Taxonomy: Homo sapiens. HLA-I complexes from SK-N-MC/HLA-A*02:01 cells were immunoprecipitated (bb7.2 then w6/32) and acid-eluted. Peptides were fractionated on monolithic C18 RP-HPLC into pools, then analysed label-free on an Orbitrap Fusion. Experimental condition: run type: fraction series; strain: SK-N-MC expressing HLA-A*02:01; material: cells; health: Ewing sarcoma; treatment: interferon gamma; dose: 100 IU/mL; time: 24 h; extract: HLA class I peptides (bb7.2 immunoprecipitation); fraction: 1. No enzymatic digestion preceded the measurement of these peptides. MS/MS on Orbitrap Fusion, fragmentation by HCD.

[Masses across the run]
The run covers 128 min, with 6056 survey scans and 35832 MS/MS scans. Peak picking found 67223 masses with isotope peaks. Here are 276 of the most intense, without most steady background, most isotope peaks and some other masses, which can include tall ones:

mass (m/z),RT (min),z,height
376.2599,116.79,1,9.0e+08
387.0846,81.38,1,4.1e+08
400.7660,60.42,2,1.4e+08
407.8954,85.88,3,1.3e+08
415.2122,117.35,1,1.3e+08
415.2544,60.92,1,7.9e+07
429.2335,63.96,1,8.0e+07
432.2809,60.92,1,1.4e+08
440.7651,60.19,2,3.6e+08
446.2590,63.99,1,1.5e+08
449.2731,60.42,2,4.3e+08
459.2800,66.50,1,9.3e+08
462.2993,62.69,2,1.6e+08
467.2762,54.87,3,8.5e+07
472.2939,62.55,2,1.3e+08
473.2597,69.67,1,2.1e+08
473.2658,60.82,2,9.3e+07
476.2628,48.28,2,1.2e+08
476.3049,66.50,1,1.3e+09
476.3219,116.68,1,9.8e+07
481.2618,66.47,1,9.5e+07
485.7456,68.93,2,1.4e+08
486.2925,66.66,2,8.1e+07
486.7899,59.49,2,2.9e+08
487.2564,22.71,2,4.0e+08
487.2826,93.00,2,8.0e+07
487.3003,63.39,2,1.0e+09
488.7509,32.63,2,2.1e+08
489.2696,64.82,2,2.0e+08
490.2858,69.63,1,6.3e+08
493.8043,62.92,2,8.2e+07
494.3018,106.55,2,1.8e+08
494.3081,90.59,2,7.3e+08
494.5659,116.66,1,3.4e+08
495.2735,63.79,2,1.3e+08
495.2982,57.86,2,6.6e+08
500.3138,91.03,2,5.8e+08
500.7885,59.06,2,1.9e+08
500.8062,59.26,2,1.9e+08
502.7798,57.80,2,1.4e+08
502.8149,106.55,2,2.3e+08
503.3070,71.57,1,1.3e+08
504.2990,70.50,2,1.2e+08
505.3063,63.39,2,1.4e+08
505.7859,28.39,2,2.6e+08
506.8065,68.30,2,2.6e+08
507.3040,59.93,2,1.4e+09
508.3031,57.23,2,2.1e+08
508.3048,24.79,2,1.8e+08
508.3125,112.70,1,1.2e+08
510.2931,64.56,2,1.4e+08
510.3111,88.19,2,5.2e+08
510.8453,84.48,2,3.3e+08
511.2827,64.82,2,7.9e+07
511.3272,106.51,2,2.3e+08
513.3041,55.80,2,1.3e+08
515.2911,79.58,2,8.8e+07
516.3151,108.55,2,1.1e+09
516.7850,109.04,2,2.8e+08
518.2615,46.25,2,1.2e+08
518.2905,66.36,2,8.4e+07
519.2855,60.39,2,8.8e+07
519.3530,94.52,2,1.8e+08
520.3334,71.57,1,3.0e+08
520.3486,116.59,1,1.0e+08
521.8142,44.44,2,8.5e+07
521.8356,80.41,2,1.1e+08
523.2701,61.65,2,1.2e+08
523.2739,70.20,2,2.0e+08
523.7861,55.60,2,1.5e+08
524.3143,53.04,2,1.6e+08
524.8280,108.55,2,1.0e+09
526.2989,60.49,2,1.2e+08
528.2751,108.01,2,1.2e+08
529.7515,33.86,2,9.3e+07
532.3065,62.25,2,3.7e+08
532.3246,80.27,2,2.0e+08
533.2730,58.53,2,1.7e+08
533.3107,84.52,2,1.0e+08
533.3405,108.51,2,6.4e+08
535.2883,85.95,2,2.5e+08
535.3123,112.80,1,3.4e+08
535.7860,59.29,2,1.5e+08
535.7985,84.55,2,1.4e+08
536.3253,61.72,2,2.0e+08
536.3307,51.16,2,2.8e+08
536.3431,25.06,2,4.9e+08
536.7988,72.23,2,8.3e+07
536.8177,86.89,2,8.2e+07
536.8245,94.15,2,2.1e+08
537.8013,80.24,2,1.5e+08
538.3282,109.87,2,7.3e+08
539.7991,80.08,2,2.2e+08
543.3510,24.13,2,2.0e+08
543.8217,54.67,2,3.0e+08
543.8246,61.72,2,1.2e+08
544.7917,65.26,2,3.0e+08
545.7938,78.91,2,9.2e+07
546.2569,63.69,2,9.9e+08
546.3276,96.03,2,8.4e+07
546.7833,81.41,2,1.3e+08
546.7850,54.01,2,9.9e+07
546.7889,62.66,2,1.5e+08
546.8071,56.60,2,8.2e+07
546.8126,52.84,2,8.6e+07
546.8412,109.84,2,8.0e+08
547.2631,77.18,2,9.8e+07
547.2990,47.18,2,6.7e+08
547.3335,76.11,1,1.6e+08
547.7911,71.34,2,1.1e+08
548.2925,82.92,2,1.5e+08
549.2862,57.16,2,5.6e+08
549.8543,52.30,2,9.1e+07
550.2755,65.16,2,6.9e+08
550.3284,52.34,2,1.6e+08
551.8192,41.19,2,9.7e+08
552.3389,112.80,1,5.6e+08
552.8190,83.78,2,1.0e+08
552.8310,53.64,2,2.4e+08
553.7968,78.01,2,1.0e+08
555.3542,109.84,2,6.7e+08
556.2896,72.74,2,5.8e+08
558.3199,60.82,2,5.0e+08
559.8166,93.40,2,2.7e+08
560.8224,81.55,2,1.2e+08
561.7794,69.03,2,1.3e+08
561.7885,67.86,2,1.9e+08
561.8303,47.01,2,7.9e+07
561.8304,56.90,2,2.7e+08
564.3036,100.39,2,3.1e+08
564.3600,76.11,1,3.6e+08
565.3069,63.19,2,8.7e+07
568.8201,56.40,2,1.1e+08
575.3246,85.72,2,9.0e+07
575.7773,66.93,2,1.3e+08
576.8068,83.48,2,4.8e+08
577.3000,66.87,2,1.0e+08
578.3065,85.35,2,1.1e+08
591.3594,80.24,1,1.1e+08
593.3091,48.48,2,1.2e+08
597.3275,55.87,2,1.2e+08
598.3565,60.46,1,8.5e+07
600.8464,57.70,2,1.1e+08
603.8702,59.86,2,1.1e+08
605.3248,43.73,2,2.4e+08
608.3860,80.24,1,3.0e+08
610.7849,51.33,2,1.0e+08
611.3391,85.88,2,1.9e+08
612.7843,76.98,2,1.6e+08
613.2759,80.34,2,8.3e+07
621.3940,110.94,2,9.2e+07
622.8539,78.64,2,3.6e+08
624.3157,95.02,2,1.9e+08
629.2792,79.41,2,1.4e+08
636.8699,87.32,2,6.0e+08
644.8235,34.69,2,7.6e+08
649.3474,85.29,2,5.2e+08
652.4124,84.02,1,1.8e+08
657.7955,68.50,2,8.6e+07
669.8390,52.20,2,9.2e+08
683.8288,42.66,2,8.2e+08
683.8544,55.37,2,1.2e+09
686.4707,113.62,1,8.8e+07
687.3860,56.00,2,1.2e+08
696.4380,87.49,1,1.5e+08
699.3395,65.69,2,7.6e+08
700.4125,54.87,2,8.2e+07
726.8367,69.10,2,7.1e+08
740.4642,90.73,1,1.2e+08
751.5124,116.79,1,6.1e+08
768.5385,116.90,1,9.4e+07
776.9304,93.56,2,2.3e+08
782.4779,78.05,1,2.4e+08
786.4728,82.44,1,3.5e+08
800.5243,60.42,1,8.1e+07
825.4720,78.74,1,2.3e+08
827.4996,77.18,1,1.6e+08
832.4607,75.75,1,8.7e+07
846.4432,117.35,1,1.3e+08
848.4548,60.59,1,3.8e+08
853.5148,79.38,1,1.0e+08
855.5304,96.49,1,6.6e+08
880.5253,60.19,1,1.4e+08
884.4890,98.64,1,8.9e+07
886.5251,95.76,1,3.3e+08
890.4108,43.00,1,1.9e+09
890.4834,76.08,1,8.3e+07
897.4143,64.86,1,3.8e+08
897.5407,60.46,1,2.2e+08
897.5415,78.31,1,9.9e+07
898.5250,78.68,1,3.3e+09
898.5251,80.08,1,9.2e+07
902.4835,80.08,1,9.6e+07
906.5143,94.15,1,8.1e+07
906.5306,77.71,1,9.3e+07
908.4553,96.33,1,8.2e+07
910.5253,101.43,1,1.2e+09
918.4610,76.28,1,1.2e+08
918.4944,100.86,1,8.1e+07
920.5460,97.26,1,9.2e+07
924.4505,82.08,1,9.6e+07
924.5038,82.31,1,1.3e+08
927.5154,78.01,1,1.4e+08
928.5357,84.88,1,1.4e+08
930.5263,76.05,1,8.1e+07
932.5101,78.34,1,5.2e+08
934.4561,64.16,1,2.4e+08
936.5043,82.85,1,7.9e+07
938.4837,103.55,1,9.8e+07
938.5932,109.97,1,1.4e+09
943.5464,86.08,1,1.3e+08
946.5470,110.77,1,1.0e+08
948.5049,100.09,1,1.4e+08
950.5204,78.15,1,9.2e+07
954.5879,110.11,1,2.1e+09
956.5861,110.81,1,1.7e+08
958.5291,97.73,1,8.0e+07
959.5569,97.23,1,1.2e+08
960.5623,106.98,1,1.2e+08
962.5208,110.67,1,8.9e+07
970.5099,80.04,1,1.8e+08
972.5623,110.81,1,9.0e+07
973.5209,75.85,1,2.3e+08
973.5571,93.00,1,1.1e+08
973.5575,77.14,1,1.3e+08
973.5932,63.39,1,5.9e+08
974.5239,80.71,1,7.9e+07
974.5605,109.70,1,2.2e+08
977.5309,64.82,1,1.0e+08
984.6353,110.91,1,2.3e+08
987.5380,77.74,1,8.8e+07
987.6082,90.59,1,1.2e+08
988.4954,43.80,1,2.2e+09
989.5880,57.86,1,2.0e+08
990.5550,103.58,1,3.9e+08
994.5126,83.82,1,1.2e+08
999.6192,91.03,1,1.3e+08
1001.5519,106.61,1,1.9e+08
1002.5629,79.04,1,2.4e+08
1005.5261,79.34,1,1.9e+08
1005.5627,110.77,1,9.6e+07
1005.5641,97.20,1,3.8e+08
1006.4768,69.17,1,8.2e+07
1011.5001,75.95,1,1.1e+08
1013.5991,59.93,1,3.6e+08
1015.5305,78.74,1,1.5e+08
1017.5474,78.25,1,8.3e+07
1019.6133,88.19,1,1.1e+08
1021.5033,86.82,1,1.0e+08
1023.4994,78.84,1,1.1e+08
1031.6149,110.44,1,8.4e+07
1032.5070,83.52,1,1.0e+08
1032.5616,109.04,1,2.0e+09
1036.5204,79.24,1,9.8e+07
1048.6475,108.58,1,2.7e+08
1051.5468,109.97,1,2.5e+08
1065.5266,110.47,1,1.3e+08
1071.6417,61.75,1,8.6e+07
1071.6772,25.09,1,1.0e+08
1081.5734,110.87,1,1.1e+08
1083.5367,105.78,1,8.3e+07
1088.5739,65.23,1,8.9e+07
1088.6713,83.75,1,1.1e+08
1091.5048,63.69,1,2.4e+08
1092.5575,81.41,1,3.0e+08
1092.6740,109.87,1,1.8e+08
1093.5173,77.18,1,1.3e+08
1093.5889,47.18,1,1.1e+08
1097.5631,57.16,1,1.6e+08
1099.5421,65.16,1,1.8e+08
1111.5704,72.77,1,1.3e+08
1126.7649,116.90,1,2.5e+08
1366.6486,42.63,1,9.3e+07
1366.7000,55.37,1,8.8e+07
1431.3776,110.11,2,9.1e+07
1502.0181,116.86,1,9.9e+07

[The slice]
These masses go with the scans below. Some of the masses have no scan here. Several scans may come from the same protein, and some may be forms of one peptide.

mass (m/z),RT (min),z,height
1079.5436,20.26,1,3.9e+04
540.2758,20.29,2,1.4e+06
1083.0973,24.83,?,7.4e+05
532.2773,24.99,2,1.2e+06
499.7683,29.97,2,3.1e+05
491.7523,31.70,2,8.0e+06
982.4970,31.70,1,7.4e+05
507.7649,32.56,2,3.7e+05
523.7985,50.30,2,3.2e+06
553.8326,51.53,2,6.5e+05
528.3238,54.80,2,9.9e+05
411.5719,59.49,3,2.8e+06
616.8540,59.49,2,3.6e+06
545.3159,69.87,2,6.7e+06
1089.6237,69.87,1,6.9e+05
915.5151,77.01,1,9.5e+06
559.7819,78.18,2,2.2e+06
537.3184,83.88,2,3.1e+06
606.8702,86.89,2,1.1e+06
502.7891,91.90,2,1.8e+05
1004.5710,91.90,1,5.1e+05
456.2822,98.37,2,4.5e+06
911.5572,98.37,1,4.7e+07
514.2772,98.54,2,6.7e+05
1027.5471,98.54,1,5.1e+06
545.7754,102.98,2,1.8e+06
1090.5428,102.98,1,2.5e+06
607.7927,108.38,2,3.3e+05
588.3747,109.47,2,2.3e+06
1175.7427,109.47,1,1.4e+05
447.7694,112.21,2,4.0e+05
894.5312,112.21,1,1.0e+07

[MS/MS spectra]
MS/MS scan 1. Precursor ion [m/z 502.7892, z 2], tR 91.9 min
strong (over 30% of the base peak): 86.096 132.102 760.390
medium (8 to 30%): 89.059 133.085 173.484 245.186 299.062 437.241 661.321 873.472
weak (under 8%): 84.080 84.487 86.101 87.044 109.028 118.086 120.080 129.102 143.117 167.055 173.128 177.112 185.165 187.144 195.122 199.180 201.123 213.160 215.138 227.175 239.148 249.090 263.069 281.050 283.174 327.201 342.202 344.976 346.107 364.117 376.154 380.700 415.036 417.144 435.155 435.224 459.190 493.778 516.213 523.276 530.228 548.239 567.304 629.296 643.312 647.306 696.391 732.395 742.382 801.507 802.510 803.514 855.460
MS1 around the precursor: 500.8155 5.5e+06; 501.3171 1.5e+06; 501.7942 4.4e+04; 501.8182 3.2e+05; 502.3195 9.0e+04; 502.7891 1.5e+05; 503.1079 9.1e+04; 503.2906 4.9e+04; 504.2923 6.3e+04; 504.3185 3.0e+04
Top candidate: ILDM[Oxidation]TAVLL [90%]
Protein: Tryptophan--tRNA ligase, mitochondrial (WARS2, Q9UGM6)
What each peak is: 86.10 = Imm-L/I | 132.10 = y1 | 185.17 = internal VL-CO | 199.18 = a2 | 213.16 = internal VL | 227.18 = b2 | 245.19 = y2 | 249.09 = internal M[Oxidation]T | 263.07 = internal DM[Oxidation] | 342.20 = b3 | 346.11 = internal DM[Oxidation]T-H2O | 364.12 = internal DM[Oxidation]T | 376.15 = internal LDM[Oxidation] | 435.16 = internal DM[Oxidation]TA | 493.78 = precursor-H2O++ | 643.31 = b6-H2O | 661.32 = b6 | 696.39 = b7-CH4SO | 732.40 = a7 | 742.38 = b7-H2O | 760.39 = b7 | 855.46 = b8-H2O | 873.47 = b8

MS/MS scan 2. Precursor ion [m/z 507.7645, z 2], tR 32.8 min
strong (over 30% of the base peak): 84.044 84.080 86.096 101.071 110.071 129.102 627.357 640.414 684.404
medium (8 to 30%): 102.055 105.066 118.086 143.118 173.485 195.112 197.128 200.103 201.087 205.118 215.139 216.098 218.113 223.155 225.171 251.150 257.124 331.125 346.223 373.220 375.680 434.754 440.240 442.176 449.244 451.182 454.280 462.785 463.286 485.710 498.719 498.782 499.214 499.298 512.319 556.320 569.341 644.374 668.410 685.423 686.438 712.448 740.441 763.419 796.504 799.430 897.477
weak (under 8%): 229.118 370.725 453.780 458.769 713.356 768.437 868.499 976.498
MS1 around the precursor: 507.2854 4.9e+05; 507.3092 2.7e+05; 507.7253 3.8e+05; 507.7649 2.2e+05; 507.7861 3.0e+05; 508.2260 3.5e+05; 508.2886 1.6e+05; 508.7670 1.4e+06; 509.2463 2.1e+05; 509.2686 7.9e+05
Top candidate: SQDPTLPRT [45%] / anything else [55%]
Protein: DNA-directed RNA polymerase II subunit RPB9 (POLR2I, P36954), if the peptide is right
What each peak is: 84.04 = Imm-Q-NH3 | 86.10 = Imm-L/I | 101.07 = Imm-Q | 102.06 = y1-H2O | 216.10 = b2 | 331.13 = b3 | 373.22 = y3 | 569.34 = y5-H2O | 684.40 = y6 | 799.43 = y7

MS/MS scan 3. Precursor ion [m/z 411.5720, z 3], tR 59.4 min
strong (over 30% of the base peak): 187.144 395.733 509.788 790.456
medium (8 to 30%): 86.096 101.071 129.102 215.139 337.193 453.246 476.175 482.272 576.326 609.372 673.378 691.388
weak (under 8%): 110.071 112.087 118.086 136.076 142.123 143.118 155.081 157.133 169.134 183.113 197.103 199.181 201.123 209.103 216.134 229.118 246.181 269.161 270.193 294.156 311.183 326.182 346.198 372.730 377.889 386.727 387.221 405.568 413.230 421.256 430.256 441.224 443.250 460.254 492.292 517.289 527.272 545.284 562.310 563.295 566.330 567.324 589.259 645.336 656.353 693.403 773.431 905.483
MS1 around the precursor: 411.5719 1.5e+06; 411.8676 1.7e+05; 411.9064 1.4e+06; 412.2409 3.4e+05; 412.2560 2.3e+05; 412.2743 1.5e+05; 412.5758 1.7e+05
Top candidate: TLLDPGRFSKV [99%]
Protein: AT-rich interactive domain-containing protein 1A (ARID1A, O14497)
What each peak is: 86.10 = Imm-L/I | 112.09 = Imm-R-NH3 | 118.09 = y1 | 155.08 = internal PG | 187.14 = a2 | 201.12 = internal LD-CO | 215.14 = b2 | 216.13 = internal SK | 229.12 = internal LD | 246.18 = y2 | 311.18 = internal PGR | 377.89 = y10+++ | 386.73 = y7-H2O++ | 387.22 = y7-NH3++ | 395.73 = y7++ | 405.57 = precursor-H2O+++ | 443.25 = b4 | 453.25 = y8++ | 509.79 = y9++ | 545.28 = internal PGRFS | 566.33 = y10++ | 673.38 = internal PGRFSK | 693.40 = y6 | 773.43 = y7-NH3 | 790.46 = y7 | 905.48 = y8

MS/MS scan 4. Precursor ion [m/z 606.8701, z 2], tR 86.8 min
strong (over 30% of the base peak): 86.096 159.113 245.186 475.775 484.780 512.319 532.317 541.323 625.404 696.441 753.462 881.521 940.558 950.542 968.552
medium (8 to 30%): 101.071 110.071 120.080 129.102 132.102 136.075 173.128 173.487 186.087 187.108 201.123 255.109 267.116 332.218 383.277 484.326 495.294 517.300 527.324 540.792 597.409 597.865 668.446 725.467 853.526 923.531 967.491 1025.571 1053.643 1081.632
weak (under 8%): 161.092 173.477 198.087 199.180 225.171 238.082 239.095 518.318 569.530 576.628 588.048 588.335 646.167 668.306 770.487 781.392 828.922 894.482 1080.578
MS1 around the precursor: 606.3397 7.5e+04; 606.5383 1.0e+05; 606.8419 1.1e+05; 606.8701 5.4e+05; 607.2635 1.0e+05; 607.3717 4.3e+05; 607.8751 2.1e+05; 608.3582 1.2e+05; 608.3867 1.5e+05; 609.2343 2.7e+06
Top candidate: RLLELAGQSLL [99%]
Protein: PRAME family member 13 (PRAMEF13, Q5VWM6) (or a close relative)
What each peak is: 86.10 = Imm-L/I | 101.07 = Imm-Q | 132.10 = y1 | 173.13 = internal SL-CO | 186.09 = internal GQ | 201.12 = internal SL | 245.19 = y2 | 332.22 = y3 | 383.28 = b3 | 475.78 = b9-H2O++ | 484.33 = a4 | 484.78 = b9++ | 495.29 = b4-NH3 | 512.32 = b4 | 517.30 = y5 | 532.32 = b10-H2O++ | 541.32 = b10++ | 588.34 = y6 | 597.41 = a5 | 597.87 = precursor-H2O++ | 625.40 = b5 | 668.45 = a6 | 696.44 = b6 | 725.47 = a7 | 753.46 = b7 | 853.53 = a8 | 881.52 = b8 | 940.56 = a9 | 950.54 = b9-H2O | 968.55 = b9 | 1053.64 = a10 | 1081.63 = b10

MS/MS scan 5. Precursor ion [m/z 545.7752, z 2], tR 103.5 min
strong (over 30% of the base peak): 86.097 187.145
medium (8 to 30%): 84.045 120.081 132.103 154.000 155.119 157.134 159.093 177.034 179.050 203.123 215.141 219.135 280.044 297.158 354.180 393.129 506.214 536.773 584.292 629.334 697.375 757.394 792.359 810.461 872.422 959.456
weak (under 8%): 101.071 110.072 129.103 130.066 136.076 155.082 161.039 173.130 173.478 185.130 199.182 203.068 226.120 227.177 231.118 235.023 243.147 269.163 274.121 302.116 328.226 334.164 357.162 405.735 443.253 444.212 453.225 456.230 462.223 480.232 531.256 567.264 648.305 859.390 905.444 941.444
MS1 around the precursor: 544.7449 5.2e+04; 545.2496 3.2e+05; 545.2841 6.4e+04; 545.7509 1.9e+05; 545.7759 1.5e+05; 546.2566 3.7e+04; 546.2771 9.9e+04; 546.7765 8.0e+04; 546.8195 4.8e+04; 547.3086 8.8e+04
Top candidate: TLLDWQDSL [99%]
Protein: AT-rich interactive domain-containing protein 1A (ARID1A, O14497)
What each peak is: 84.05 = Imm-Q-NH3 | 86.10 = Imm-L/I | 101.07 = Imm-Q | 132.10 = y1 | 159.09 = Imm-W | 187.15 = a2 | 199.18 = internal LL-CO | 203.07 = internal DS | 215.14 = b2 | 219.14 = y2 | 227.18 = internal LL | 274.12 = internal DW-CO | 302.12 = internal DW | 328.23 = b3 | 334.16 = y3 | 443.25 = b4 | 444.21 = y4-H2O | 462.22 = y4 | 536.77 = precursor-H2O++ | 629.33 = b5 | 648.31 = y5 | 757.39 = b6 | 859.39 = y7-NH3 | 872.42 = b7 | 941.44 = b8-H2O | 959.46 = b8

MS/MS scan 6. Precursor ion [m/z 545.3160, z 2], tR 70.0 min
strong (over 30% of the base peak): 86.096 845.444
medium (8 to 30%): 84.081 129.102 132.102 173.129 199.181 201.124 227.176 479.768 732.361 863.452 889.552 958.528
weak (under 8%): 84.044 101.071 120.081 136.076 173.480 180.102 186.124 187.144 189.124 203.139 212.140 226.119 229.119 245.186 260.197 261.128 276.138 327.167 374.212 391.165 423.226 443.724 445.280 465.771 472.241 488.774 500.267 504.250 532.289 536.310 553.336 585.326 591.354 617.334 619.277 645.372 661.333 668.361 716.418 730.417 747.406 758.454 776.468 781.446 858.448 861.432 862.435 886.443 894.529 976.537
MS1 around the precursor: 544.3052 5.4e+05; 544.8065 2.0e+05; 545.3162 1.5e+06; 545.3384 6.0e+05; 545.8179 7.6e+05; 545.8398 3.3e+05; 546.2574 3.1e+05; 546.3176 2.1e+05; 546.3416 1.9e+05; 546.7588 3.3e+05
Top candidate: ILM[Oxidation]KDIDIL [99%]
Protein: SWI/SNF-related matrix-associated actin-dependent regulator of chromatin subfamily A member 5 (SMARCA5, O60264)
What each peak is: 84.08 = Imm-K-NH3 | 86.10 = Imm-L/I | 132.10 = y1 | 199.18 = a2 | 201.12 = internal DI-CO | 227.18 = b2 | 229.12 = internal DI | 245.19 = y2 | 261.13 = internal LM[Oxidation] | 276.14 = internal M[Oxidation]K | 374.21 = b3 | 391.17 = internal M[Oxidation]KD | 423.23 = b7++ | 472.24 = internal KDID | 479.77 = b8++ | 488.77 = y8++ | 504.25 = internal LM[Oxidation]KD | 536.31 = precursor-H2O++ | 553.34 = b5-CH4SO | 617.33 = b5 | 716.42 = y6 | 730.42 = b6 | 781.45 = b7-CH4SO | 845.44 = b7 | 863.45 = y7 | 894.53 = b8-CH4SO | 958.53 = b8 | 976.54 = y8

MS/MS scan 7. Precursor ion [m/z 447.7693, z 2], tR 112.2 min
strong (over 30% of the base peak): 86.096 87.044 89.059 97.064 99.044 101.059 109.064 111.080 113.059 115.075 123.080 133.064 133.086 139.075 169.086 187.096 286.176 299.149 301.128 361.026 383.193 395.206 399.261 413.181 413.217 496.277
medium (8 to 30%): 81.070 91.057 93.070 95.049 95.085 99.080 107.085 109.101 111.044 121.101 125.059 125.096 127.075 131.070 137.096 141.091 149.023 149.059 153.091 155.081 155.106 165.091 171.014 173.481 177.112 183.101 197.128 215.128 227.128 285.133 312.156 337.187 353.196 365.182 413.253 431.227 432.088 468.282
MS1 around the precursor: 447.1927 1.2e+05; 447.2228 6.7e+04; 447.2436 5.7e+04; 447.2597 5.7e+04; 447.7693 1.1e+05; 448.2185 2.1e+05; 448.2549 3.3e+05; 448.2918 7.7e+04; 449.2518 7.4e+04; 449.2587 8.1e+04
Top candidate: [Gln->pyro-Glu]-QLSAILPGL [65%] / PLDGIILPG [5%] / anything else [30%]
Different peptides fit this precursor.
Protein: PRAME family member 13 (PRAMEF13, Q5VWM6) (or a close relative), if the peptide is right
What each peak is, taking the likeliest candidate: 86.10 = Imm-L/I | 197.13 = a2 | 286.18 = y3 | 312.16 = b3 | 365.18 = b4-H2O | 383.19 = b4 | 399.26 = y4 | 468.28 = a5 | 496.28 = b5

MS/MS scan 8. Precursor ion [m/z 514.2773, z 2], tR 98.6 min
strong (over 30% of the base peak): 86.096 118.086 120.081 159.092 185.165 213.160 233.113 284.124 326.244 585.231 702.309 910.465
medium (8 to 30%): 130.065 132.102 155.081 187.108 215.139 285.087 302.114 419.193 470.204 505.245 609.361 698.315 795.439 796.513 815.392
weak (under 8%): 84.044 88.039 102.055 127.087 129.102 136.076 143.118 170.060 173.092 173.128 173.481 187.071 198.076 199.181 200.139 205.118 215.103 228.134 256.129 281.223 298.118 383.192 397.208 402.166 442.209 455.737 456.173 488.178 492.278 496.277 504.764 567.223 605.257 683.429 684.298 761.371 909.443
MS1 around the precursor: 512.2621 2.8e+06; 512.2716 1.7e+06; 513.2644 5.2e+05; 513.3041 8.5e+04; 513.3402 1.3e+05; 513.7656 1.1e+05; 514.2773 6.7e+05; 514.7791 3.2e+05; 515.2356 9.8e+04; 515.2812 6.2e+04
Top candidate: VLLPGEWDV [99%]
Protein: SWI/SNF-related matrix-associated actin-dependent regulator of chromatin subfamily A member 5 (SMARCA5, O60264)
What each peak is: 84.04 = Imm-E-H2O | 86.10 = Imm-L/I | 88.04 = Imm-D | 102.06 = Imm-E | 118.09 = y1 | 127.09 = internal PG-CO | 155.08 = internal PG | 159.09 = Imm-W | 185.17 = a2 | 187.07 = internal GE | 213.16 = b2 | 215.10 = y2-H2O | 233.11 = y2 | 284.12 = internal PGE | 302.11 = internal WD | 326.24 = b3 | 397.21 = internal LPGE | 419.19 = y3 | 470.20 = internal PGEW | 488.18 = internal GEWD | 585.23 = internal PGEWD | 605.26 = y5 | 609.36 = b6 | 684.30 = y6-H2O | 702.31 = y6 | 795.44 = b7 | 815.39 = y7 | 910.47 = b8

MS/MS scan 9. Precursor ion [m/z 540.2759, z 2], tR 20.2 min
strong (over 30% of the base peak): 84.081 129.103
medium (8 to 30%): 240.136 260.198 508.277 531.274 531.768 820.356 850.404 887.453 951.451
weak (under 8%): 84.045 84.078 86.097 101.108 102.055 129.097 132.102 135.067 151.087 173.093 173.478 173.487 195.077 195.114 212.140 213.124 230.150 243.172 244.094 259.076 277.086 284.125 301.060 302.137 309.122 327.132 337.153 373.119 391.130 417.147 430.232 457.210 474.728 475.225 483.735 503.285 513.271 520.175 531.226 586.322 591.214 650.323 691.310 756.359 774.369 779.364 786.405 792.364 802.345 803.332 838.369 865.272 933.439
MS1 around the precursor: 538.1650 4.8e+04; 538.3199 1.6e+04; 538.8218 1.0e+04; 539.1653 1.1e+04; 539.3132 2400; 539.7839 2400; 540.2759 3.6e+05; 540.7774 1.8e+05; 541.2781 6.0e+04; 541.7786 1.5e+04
Top candidate: KTAEM[Oxidation]NEKL [99%]
Protein: SWI/SNF-related matrix-associated actin-dependent regulator of chromatin subfamily A member 5 (SMARCA5, O60264)
What each peak is: 84.05 = Imm-E-H2O | 84.08 = Imm-K-NH3 | 86.10 = Imm-L/I | 101.11 = a1 | 102.06 = Imm-E | 132.10 = y1 | 212.14 = b2-H2O | 213.12 = b2-NH3 | 230.15 = b2 | 243.17 = y2-NH3 | 260.20 = y2 | 284.13 = internal TAE-H2O | 302.14 = internal TAE | 337.15 = b6-H2O++ | 373.12 = internal EM[Oxidation]N-H2O | 391.13 = internal EM[Oxidation]N | 430.23 = b4 | 474.73 = b8++ | 503.29 = y4 | 508.28 = precursor-CH4SO++ | 513.27 = b5-CH4SO | 520.18 = internal EM[Oxidation]NE | 531.27 = precursor-H2O++ | 531.77 = precursor-NH3++ | 586.32 = y5-CH4SO | 650.32 = y5 | 691.31 = b6 | 756.36 = b7-CH4SO | 779.36 = y6 | 786.41 = y7-CH4SO | 792.36 = a7 | 802.35 = b7-H2O | 803.33 = b7-NH3 | 820.36 = b7 | 850.40 = y7 | 887.45 = y8-CH4SO | 933.44 = y8-H2O | 951.45 = y8

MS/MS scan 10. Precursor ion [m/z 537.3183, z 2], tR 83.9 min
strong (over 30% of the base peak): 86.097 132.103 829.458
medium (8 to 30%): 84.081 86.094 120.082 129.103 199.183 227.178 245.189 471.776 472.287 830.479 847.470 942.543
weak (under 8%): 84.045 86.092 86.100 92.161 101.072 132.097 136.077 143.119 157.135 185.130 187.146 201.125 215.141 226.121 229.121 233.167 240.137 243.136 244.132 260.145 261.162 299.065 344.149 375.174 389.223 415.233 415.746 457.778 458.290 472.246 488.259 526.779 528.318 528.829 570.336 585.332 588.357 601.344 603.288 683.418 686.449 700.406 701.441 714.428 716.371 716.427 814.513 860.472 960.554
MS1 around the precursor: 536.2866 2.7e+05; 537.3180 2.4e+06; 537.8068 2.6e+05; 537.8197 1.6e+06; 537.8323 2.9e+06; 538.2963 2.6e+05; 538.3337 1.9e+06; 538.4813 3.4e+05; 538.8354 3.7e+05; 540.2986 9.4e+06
Relative to scan 6, this peptide measures about 16.00 Da lighter. Shared peaks include scan 6's b2, y1, y2 and y6. Shifted by that mass, divided by the ion's charge: scan 6's b5 to 601.34, b6 to 714.43, b7 to 829.46, b7++ to 415.23, b8 to 942.54.
Top candidate: ILMKDIDIL [99%]
Protein: SWI/SNF-related matrix-associated actin-dependent regulator of chromatin subfamily A member 5 (SMARCA5, O60264)
What each peak is: 84.08 = Imm-K-NH3 | 86.10 = Imm-L/I | 132.10 = y1 | 199.18 = a2 | 201.13 = internal DI-CO | 227.18 = b2 | 229.12 = internal DI | 244.13 = internal KD | 245.19 = y2 | 260.15 = internal MK | 344.15 = internal DID | 375.17 = internal MKD | 415.23 = b7++ | 471.78 = b8++ | 472.25 = internal KDID | 488.26 = internal LMKD | 528.32 = precursor-H2O++ | 601.34 = b5 | 714.43 = b6 | 716.43 = y6 | 829.46 = b7 | 847.47 = y7 | 942.54 = b8 | 960.55 = y8
Apparently also in the isolation window: FLQKALEIL/2 at m/z 537.83, with 261.16 = b2 | 389.22 = b3 | 588.36 = b5 | 686.45 = y6 | 701.44 = b6 | 814.51 = y7

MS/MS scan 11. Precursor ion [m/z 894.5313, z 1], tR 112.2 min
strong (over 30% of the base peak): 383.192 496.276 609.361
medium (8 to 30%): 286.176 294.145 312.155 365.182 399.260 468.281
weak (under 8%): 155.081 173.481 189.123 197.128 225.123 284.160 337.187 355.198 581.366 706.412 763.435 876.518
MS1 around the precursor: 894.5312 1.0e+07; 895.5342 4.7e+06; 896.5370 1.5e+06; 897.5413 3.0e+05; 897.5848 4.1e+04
Top candidate: [Gln->pyro-Glu]-QLSAILPGL [99%]
Protein: PRAME family member 13 (PRAMEF13, Q5VWM6) (or a close relative)
What each peak is: 155.08 = internal PG | 189.12 = y2 | 197.13 = a2 | 225.12 = b2 | 284.16 = a3 | 286.18 = y3 | 312.16 = b3 | 355.20 = a4 | 365.18 = b4-H2O | 383.19 = b4 | 399.26 = y4 | 468.28 = a5 | 496.28 = b5 | 581.37 = a6 | 609.36 = b6 | 706.41 = b7 | 763.44 = b8 | 876.52 = precursor-H2O

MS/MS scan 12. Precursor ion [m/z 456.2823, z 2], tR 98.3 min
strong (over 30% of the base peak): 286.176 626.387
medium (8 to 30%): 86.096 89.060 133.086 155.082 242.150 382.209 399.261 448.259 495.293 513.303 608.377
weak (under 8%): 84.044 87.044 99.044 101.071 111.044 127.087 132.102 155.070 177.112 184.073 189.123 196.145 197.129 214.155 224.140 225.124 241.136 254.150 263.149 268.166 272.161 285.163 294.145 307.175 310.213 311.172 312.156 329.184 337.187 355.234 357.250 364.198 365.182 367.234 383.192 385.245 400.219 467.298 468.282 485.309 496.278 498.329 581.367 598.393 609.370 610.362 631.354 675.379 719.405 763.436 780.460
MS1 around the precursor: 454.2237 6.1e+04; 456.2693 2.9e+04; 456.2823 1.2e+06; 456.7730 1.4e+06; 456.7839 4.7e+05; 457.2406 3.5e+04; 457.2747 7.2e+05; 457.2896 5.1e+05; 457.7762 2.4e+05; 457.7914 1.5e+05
Relative to scan 11, this peptide measures about 17.03 Da heavier. Shared peaks include that scan's y2, y3 and y4. Shifted by that mass: scan 11's b2 to 242.15, b3 to 329.18, b4 to 400.22, b5 to 513.30, b6 to 626.39.
Top candidate: QLSAILPGL [99%]
Protein: PRAME family member 13 (PRAMEF13, Q5VWM6) (or a close relative)
What each peak is: 84.04 = Imm-Q-NH3 | 86.10 = Imm-L/I | 101.07 = a1 | 127.09 = internal PG-CO | 132.10 = y1 | 155.08 = internal PG | 189.12 = y2 | 214.16 = a2 | 224.14 = b2-H2O | 225.12 = b2-NH3 | 242.15 = b2 | 254.15 = internal LSA-H2O | 268.17 = y3-H2O | 272.16 = internal LSA | 286.18 = y3 | 311.17 = b3-H2O | 312.16 = b3-NH3 | 329.18 = b3 | 382.21 = b4-H2O | 383.19 = b4-NH3 | 385.25 = internal LSAI | 399.26 = y4 | 400.22 = b4 | 485.31 = a5 | 495.29 = b5-H2O | 496.28 = b5-NH3 | 513.30 = b5 | 598.39 = a6 | 608.38 = b6-H2O | 626.39 = b6 | 763.44 = b8-NH3 | 780.46 = b8

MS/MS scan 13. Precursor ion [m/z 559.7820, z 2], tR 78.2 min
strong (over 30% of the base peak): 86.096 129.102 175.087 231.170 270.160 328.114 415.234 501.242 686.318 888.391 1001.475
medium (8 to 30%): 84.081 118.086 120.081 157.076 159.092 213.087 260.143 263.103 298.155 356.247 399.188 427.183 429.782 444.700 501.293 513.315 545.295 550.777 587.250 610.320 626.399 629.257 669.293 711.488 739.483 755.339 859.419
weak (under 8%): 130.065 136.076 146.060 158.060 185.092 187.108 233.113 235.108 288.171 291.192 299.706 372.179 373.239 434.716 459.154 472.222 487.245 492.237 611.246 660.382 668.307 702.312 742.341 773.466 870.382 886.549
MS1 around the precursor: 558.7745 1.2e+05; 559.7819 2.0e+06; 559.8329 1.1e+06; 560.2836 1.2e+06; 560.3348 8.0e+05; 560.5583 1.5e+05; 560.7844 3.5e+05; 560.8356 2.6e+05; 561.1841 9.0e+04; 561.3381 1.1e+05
Top candidate: no confident match

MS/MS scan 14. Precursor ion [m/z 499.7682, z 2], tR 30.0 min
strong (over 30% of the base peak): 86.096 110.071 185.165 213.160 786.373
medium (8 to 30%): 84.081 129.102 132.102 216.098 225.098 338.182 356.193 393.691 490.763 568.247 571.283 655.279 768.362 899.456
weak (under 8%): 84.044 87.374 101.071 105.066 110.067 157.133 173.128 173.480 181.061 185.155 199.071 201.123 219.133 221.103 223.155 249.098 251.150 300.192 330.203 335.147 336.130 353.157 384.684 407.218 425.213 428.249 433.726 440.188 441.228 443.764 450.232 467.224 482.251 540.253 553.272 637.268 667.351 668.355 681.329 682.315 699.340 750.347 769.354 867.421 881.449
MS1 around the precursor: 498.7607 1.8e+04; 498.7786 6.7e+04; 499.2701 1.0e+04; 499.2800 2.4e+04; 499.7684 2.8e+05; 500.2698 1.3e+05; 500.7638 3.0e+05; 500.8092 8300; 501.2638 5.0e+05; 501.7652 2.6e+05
Top candidate: VLSQSQHSL [99%]
Protein: Speckle targeted PIP5K1A-regulated poly(A) polymerase (TUT1, Q9H6E5)
What each peak is: 84.04 = Imm-Q-NH3 | 86.10 = Imm-L/I | 101.07 = Imm-Q | 110.07 = Imm-H | 132.10 = y1 | 185.17 = a2 | 201.12 = y2-H2O | 213.16 = b2 | 216.10 = internal SQ | 219.13 = y2 | 225.10 = internal HS | 300.19 = b3 | 335.15 = internal SQH-H2O | 338.18 = y3-H2O | 353.16 = internal SQH | 356.19 = y3 | 384.68 = y7-H2O++ | 393.69 = y7++ | 425.21 = b8-H2O++ | 428.25 = b4 | 440.19 = internal SQHS | 441.23 = y8-H2O++ | 450.23 = y8++ | 467.22 = y4-NH3 | 490.76 = precursor-H2O++ | 553.27 = y5-H2O | 571.28 = y5 | 681.33 = y6-H2O | 682.32 = y6-NH3 | 699.34 = y6 | 768.36 = y7-H2O | 769.35 = y7-NH3 | 786.37 = y7 | 881.45 = y8-H2O | 899.46 = y8

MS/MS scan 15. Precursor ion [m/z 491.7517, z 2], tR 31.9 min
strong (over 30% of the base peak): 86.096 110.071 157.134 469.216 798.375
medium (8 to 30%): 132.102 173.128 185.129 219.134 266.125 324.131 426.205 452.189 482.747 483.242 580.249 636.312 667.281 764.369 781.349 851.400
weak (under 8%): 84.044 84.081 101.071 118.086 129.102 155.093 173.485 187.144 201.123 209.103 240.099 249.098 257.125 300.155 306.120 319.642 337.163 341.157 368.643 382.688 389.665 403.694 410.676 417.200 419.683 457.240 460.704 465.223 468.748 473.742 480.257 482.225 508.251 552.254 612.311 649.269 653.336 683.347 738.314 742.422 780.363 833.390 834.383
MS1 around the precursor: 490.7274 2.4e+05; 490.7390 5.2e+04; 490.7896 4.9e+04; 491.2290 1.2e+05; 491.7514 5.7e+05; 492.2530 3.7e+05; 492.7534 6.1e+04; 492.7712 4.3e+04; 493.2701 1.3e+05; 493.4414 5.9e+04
Top candidate: ALDAHQQSI [99%]
Protein: V-type proton ATPase subunit F (ATP6V1F, Q16864)
What each peak is: 84.04 = Imm-Q-NH3 | 86.10 = Imm-L/I | 101.07 = Imm-Q | 110.07 = Imm-H | 132.10 = y1 | 157.13 = a2 | 185.13 = b2 | 201.12 = y2-H2O | 209.10 = internal AH | 219.13 = y2 | 257.13 = internal QQ | 266.13 = internal HQ | 300.16 = b3 | 324.13 = internal DAH | 337.16 = internal AHQ | 382.69 = b7++ | 417.20 = b8-H2O++ | 426.21 = b8++ | 452.19 = internal DAHQ | 457.24 = y4-H2O | 465.22 = internal AHQQ | 480.26 = a5 | 482.75 = precursor-H2O++ | 483.24 = precursor-NH3++ | 508.25 = b5 | 612.31 = y5 | 636.31 = b6 | 683.35 = y6 | 764.37 = b7 | 780.36 = y7-H2O | 781.35 = y7-NH3 | 798.38 = y7 | 833.39 = b8-H2O | 851.40 = b8

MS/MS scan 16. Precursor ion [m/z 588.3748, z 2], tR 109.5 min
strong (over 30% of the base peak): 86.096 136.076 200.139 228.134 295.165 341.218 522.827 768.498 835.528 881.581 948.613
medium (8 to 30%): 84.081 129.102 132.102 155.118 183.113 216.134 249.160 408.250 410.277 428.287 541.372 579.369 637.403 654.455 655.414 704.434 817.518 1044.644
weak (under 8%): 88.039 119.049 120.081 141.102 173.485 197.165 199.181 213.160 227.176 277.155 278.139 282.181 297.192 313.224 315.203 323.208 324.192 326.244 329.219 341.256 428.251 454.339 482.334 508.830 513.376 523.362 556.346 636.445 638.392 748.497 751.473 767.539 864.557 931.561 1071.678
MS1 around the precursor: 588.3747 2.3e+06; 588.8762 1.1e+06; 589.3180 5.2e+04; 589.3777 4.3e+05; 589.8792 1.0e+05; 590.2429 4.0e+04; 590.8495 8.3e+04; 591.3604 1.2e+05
Top candidate: NLLSKVLIYL [99%]
Protein: TATA-binding protein-associated factor 172 (BTAF1, O14981)
What each peak is: 84.08 = Imm-K-NH3 | 86.10 = Imm-L/I | 132.10 = y1 | 136.08 = Imm-Y | 199.18 = internal LL-CO | 200.14 = a2 | 213.16 = internal VL | 216.13 = internal SK | 227.18 = internal LL | 228.13 = b2 | 277.16 = y2-H2O | 295.17 = y2 | 297.19 = internal SKV-H2O | 313.22 = a3 | 315.20 = internal SKV | 323.21 = b3-H2O | 324.19 = b3-NH3 | 326.24 = internal VLI | 329.22 = internal LSK | 341.22 = b3 | 341.26 = internal KVL | 408.25 = y3 | 428.25 = b4 | 428.29 = internal LSKV | 454.34 = internal KVLI | 522.83 = b9++ | 556.35 = b5 | 579.37 = precursor-H2O++ | 637.40 = b6-H2O | 638.39 = b6-NH3 | 655.41 = b6 | 748.50 = y6 | 751.47 = b7-NH3 | 768.50 = b7 | 817.52 = y7-H2O | 835.53 = y7 | 864.56 = b8-NH3 | 881.58 = b8 | 948.61 = y8 | 1044.64 = b9

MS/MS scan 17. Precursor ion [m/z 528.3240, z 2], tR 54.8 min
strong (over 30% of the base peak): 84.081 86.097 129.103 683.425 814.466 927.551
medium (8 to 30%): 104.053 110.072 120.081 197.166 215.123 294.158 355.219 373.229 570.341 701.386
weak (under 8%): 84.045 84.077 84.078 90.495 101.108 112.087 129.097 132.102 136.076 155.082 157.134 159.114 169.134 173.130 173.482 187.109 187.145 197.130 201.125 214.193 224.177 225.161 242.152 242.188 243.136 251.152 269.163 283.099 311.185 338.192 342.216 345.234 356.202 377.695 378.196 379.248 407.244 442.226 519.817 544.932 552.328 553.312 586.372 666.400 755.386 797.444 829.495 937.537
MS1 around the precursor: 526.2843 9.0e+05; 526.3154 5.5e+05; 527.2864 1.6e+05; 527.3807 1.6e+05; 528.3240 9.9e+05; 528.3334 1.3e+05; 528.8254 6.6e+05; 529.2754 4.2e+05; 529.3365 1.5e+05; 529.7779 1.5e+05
Top candidate: KLMPGRIQL [99%]
Protein: RNA-binding protein 47 (RBM47, A0AV96)
What each peak is: 84.05 = Imm-Q-NH3 | 84.08 = Imm-K-NH3 | 86.10 = Imm-L/I | 101.11 = a1 | 104.05 = Imm-M | 112.09 = Imm-R-NH3 | 132.10 = y1 | 155.08 = internal PG | 214.19 = a2 | 224.18 = b2-H2O | 225.16 = b2-NH3 | 242.15 = y2-H2O | 242.19 = b2 | 243.14 = y2-NH3 | 311.19 = internal PGR | 342.22 = y6++ | 345.23 = a3 | 355.22 = b3-H2O | 356.20 = b3-NH3 | 373.23 = b3 | 442.23 = internal MPGR | 519.82 = precursor-NH3++ | 552.33 = internal PGRIQ | 586.37 = y5 | 666.40 = y6-NH3 | 683.43 = y6 | 797.44 = y7-NH3 | 814.47 = y7 | 927.55 = y8

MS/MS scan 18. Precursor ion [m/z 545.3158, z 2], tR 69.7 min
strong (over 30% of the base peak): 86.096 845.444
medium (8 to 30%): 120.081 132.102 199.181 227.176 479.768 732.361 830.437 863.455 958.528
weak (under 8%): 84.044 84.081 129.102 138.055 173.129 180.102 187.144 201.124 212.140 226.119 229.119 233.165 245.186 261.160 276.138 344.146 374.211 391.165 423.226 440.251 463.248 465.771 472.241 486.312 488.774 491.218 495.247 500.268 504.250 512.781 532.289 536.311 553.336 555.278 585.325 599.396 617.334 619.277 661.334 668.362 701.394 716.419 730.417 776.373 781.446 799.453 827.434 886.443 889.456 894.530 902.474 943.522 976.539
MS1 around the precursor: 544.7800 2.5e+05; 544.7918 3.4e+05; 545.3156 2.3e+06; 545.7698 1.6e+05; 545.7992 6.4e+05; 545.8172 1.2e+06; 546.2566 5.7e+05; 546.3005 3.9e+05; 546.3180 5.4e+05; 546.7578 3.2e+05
Same precursor as scan 6 and at about the same time. Shared peaks include scan 6's b8, b8++, y1, y2, y6, y7, y8 and y8++.
Top candidate: ILM[Oxidation]KDIDIL [99%]
Protein: SWI/SNF-related matrix-associated actin-dependent regulator of chromatin subfamily A member 5 (SMARCA5, O60264)
What each peak is: 84.08 = Imm-K-NH3 | 86.10 = Imm-L/I | 132.10 = y1 | 199.18 = a2 | 201.12 = internal DI-CO | 227.18 = b2 | 229.12 = internal DI | 245.19 = y2 | 276.14 = internal M[Oxidation]K | 344.15 = internal DID | 374.21 = b3 | 391.17 = internal M[Oxidation]KD | 423.23 = b7++ | 472.24 = internal KDID | 479.77 = b8++ | 488.77 = y8++ | 504.25 = internal LM[Oxidation]KD | 536.31 = precursor-H2O++ | 553.34 = b5-CH4SO | 617.33 = b5 | 716.42 = y6 | 730.42 = b6 | 781.45 = b7-CH4SO | 799.45 = y7-CH4SO | 827.43 = b7-H2O | 845.44 = b7 | 863.46 = y7 | 894.53 = b8-CH4SO | 958.53 = b8 | 976.54 = y8
Apparently also in the isolation window: FLEDRQLGL/2 at m/z 545.80, with 261.16 = b2 | 661.33 = b5 | 701.39 = y6 | 830.44 = y7 | 902.47 = b7 | 943.52 = y8

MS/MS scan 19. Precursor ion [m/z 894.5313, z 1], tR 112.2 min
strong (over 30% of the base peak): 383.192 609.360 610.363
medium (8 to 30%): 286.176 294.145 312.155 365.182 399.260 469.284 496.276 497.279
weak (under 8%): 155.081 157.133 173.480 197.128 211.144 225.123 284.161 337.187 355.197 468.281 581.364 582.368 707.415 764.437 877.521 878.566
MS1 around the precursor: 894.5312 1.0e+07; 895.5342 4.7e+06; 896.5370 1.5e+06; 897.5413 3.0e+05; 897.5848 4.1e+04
Same precursor as scan 11 and at about the same time. Recurring here: scan 11's b2, b3, b4, b5, b6, y3 and y4.
Top candidate: [Gln->pyro-Glu]-QLSAILPGL [98%]
Protein: PRAME family member 13 (PRAMEF13, Q5VWM6) (or a close relative)
What each peak is: 155.08 = internal PG | 197.13 = a2 | 211.14 = internal LP | 225.12 = b2 | 284.16 = a3 | 286.18 = y3 | 312.16 = b3 | 355.20 = a4 | 365.18 = b4-H2O | 383.19 = b4 | 399.26 = y4 | 468.28 = a5 | 496.28 = b5 | 581.36 = a6 | 609.36 = b6

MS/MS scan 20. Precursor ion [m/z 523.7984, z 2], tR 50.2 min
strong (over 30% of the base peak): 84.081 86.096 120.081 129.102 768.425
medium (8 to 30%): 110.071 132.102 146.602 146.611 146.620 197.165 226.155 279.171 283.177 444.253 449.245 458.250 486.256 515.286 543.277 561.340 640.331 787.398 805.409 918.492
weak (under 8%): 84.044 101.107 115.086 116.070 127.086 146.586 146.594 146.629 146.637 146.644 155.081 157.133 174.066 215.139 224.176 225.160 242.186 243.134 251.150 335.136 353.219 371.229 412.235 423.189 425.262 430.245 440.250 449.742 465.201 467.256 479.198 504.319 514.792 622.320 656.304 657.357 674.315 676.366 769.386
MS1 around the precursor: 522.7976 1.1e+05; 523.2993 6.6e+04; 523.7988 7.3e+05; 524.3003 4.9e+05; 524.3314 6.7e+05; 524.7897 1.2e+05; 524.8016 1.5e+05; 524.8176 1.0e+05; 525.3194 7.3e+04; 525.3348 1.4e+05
Top candidate: KLEDGPKFL [99%]
Protein: Elongation factor 1-alpha 1 (EEF1A1, P68104) (or a close relative)
What each peak is: 84.04 = Imm-E-H2O | 84.08 = Imm-K-NH3 | 86.10 = Imm-L/I | 101.11 = a1 | 120.08 = Imm-F | 127.09 = internal GP-CO | 132.10 = y1 | 155.08 = internal GP | 215.14 = internal LE-CO | 224.18 = b2-H2O | 225.16 = b2-NH3 | 226.16 = internal PK | 242.19 = b2 | 243.13 = internal LE | 279.17 = y2 | 283.18 = internal GPK | 353.22 = b3-H2O | 371.23 = b3 | 430.25 = internal GPKF | 449.25 = b8-H2O++ | 449.74 = b8-NH3++ | 458.25 = b8++ | 486.26 = b4 | 504.32 = y4 | 514.79 = precursor-H2O++ | 515.29 = precursor-NH3++ | 543.28 = b5 | 561.34 = y5 | 622.32 = b6-H2O | 640.33 = b6 | 676.37 = y6 | 768.43 = b7 | 787.40 = y7-H2O | 805.41 = y7 | 918.49 = y8

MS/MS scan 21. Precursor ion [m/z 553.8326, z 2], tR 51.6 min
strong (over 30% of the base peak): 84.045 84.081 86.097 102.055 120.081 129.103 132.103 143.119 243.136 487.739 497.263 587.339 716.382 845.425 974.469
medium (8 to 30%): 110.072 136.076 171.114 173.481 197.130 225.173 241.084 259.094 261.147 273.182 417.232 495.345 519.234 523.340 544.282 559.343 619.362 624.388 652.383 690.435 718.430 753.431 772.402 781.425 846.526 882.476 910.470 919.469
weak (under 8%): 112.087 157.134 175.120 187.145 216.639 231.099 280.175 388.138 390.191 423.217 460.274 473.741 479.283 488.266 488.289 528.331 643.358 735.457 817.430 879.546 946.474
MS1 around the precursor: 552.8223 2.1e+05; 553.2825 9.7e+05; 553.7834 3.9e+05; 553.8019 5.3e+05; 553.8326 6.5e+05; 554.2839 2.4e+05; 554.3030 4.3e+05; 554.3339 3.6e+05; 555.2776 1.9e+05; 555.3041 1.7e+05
Top candidate: RLYVSVKEI [95%]
Protein: AT-rich interactive domain-containing protein 1A (ARID1A, O14497)
What each peak is: 84.05 = Imm-E-H2O | 84.08 = Imm-K-NH3 | 86.10 = Imm-L/I | 102.06 = Imm-E | 112.09 = Imm-R-NH3 | 132.10 = y1 | 136.08 = Imm-Y | 243.14 = y2-H2O | 261.15 = y2 | 479.28 = b8-H2O++ | 488.29 = b8++ | 619.36 = b5 | 690.44 = a6 | 718.43 = b6 | 846.53 = b7
Apparently also in the isolation window: RLM[Oxidation]AVEEEL/2 at m/z 553.28, with 390.19 = y3 | 417.23 = b3 | 488.27 = b4 | 519.23 = y4 | 587.34 = b5 | 716.38 = b6 | 845.43 = b7 | 974.47 = b8

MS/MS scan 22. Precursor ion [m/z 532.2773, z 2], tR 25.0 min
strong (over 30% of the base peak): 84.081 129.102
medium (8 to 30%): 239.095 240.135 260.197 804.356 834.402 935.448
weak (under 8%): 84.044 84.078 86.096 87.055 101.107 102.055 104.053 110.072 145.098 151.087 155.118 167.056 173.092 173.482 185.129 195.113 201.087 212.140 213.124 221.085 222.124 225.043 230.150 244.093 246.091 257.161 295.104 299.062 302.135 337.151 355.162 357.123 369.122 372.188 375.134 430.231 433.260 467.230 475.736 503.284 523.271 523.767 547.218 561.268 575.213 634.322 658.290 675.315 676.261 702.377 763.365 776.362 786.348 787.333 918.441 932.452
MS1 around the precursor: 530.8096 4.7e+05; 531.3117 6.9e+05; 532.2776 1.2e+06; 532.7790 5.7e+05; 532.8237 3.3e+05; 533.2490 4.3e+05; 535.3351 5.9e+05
Compared with scan 9, this peptide measures about 16.00 Da lighter. Shared peaks include that scan's b2, b4, y2 and y4. Shifted by that mass: that scan's b6 to 675.32, b7 to 804.36, y5 to 634.32, y6 to 763.37, y7 to 834.40.
Top candidate: KTAEMNEKL [99%]
Protein: SWI/SNF-related matrix-associated actin-dependent regulator of chromatin subfamily A member 5 (SMARCA5, O60264)
What each peak is: 84.04 = Imm-E-H2O | 84.08 = Imm-K-NH3 | 86.10 = Imm-L/I | 87.06 = Imm-N | 101.11 = a1 | 102.06 = Imm-E | 104.05 = Imm-M | 212.14 = b2-H2O | 213.12 = b2-NH3 | 230.15 = b2 | 260.20 = y2 | 302.14 = internal TAE | 357.12 = internal EMN-H2O | 372.19 = internal NEK | 375.13 = internal EMN | 430.23 = b4 | 503.28 = y4 | 523.27 = precursor-H2O++ | 523.77 = precursor-NH3++ | 561.27 = b5 | 634.32 = y5 | 658.29 = b6-NH3 | 675.32 = b6 | 763.37 = y6 | 776.36 = a7 | 786.35 = b7-H2O | 787.33 = b7-NH3 | 804.36 = b7 | 834.40 = y7 | 932.45 = b8 | 935.45 = y8

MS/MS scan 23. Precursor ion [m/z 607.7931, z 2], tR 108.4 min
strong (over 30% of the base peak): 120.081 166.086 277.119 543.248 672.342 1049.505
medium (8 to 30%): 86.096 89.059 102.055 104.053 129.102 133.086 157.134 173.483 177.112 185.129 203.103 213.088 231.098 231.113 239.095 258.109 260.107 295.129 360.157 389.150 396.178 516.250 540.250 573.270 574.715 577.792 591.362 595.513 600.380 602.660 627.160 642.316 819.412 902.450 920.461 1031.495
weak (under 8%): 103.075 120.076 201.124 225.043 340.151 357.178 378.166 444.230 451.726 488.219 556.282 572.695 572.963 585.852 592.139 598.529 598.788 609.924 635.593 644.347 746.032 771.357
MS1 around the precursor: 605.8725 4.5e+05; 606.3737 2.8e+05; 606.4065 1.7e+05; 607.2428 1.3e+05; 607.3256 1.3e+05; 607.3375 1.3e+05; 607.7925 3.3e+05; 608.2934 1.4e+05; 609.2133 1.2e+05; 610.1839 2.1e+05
Top candidate: ALMQEVFTEF [99%]
Protein: Speckle targeted PIP5K1A-regulated poly(A) polymerase (TUT1, Q9H6E5)
What each peak is: 86.10 = Imm-L/I | 102.06 = Imm-E | 104.05 = Imm-M | 120.08 = Imm-F | 157.13 = a2 | 166.09 = y1 | 185.13 = b2 | 203.10 = internal TE-CO | 213.09 = internal TE-H2O | 231.10 = internal TE | 258.11 = internal QE | 260.11 = internal MQ | 277.12 = y2-H2O | 295.13 = y2 | 357.18 = internal QEV | 378.17 = y3-H2O | 389.15 = internal MQE | 396.18 = y3 | 444.23 = b4 | 488.22 = internal MQEV | 543.25 = y4 | 573.27 = b5 | 598.79 = precursor-H2O++ | 642.32 = y5 | 644.35 = a6 | 672.34 = b6 | 771.36 = y6 | 819.41 = b7 | 902.45 = b8-H2O | 920.46 = b8 | 1031.50 = b9-H2O | 1049.51 = b9

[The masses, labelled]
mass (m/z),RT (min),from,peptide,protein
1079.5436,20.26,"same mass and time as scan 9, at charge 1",KTAEM[Oxidation]NEKL,SMARCA5
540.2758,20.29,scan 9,KTAEM[Oxidation]NEKL,SMARCA5
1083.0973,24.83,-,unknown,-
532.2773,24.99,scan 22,KTAEMNEKL,SMARCA5
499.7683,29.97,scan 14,VLSQSQHSL,TUT1
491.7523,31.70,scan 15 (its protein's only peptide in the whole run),ALDAHQQSI,ATP6V1F (rests on one peptide)
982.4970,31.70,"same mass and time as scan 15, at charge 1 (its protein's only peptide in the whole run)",ALDAHQQSI,ATP6V1F (rests on one peptide)
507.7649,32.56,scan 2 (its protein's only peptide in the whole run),SQDPTLPRT (only a guess),"POLR2I, if the peptide is right (rests on one peptide)"
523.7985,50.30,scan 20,KLEDGPKFL,EEF1A1 (or a close relative)
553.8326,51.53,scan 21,RLYVSVKEI,ARID1A
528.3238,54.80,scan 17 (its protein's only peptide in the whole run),KLMPGRIQL,RBM47 (rests on one peptide)
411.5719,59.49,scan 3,TLLDPGRFSKV,ARID1A
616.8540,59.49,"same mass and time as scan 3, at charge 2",TLLDPGRFSKV,ARID1A
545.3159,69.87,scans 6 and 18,ILM[Oxidation]KDIDIL,SMARCA5
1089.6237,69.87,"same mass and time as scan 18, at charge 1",ILM[Oxidation]KDIDIL,SMARCA5
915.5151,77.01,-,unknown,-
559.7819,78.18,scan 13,unknown,-
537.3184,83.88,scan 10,ILMKDIDIL,SMARCA5
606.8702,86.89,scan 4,RLLELAGQSLL,PRAMEF13 (or a close relative)
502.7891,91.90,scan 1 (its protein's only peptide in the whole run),ILDM[Oxidation]TAVLL,WARS2 (rests on one peptide)
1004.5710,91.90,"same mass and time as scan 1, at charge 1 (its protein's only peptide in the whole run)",ILDM[Oxidation]TAVLL,WARS2 (rests on one peptide)
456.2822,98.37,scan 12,QLSAILPGL,PRAMEF13 (or a close relative)
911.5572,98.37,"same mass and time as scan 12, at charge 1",QLSAILPGL,PRAMEF13 (or a close relative)
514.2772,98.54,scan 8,VLLPGEWDV,SMARCA5
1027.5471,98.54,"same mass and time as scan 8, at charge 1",VLLPGEWDV,SMARCA5
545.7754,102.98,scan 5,TLLDWQDSL,ARID1A
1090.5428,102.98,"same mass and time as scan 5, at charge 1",TLLDWQDSL,ARID1A
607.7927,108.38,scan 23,ALMQEVFTEF,TUT1
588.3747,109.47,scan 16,NLLSKVLIYL,BTAF1
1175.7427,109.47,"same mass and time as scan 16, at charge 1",NLLSKVLIYL,BTAF1
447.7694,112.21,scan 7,[Gln->pyro-Glu]-QLSAILPGL (uncertain),"PRAMEF13 (or a close relative), if the peptide is right"
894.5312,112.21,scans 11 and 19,[Gln->pyro-Glu]-QLSAILPGL,PRAMEF13 (or a close relative)

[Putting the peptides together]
- Scans 3, 5 and 21: 3 peptides of AT-rich interactive domain-containing protein 1A (ARID1A, O14497). These scans cover residues 1053-1061, 1743-1753 and 1969-1977 of its 2285 residues.
- Scans 4, 11, 12 and 19: 2 peptides of PRAME family member 13 (PRAMEF13, Q5VWM6). These scans cover residues 8-18 and 365-373 of its 474 residues. Each could also come from a close relative. Scan 7 may belong here too.
- Scans 6, 8, 9, 10, 18 and 22: 3 peptides of SWI/SNF-related matrix-associated actin-dependent regulator of chromatin subfamily A member 5 (SMARCA5, O60264). These scans cover residues 274-282, 427-435 and 684-692 of its 1052 residues.
- Scans 14 and 23: 2 peptides of Speckle targeted PIP5K1A-regulated poly(A) polymerase (TUT1, Q9H6E5). These scans cover residues 108-116 and 185-194 of its 874 residues.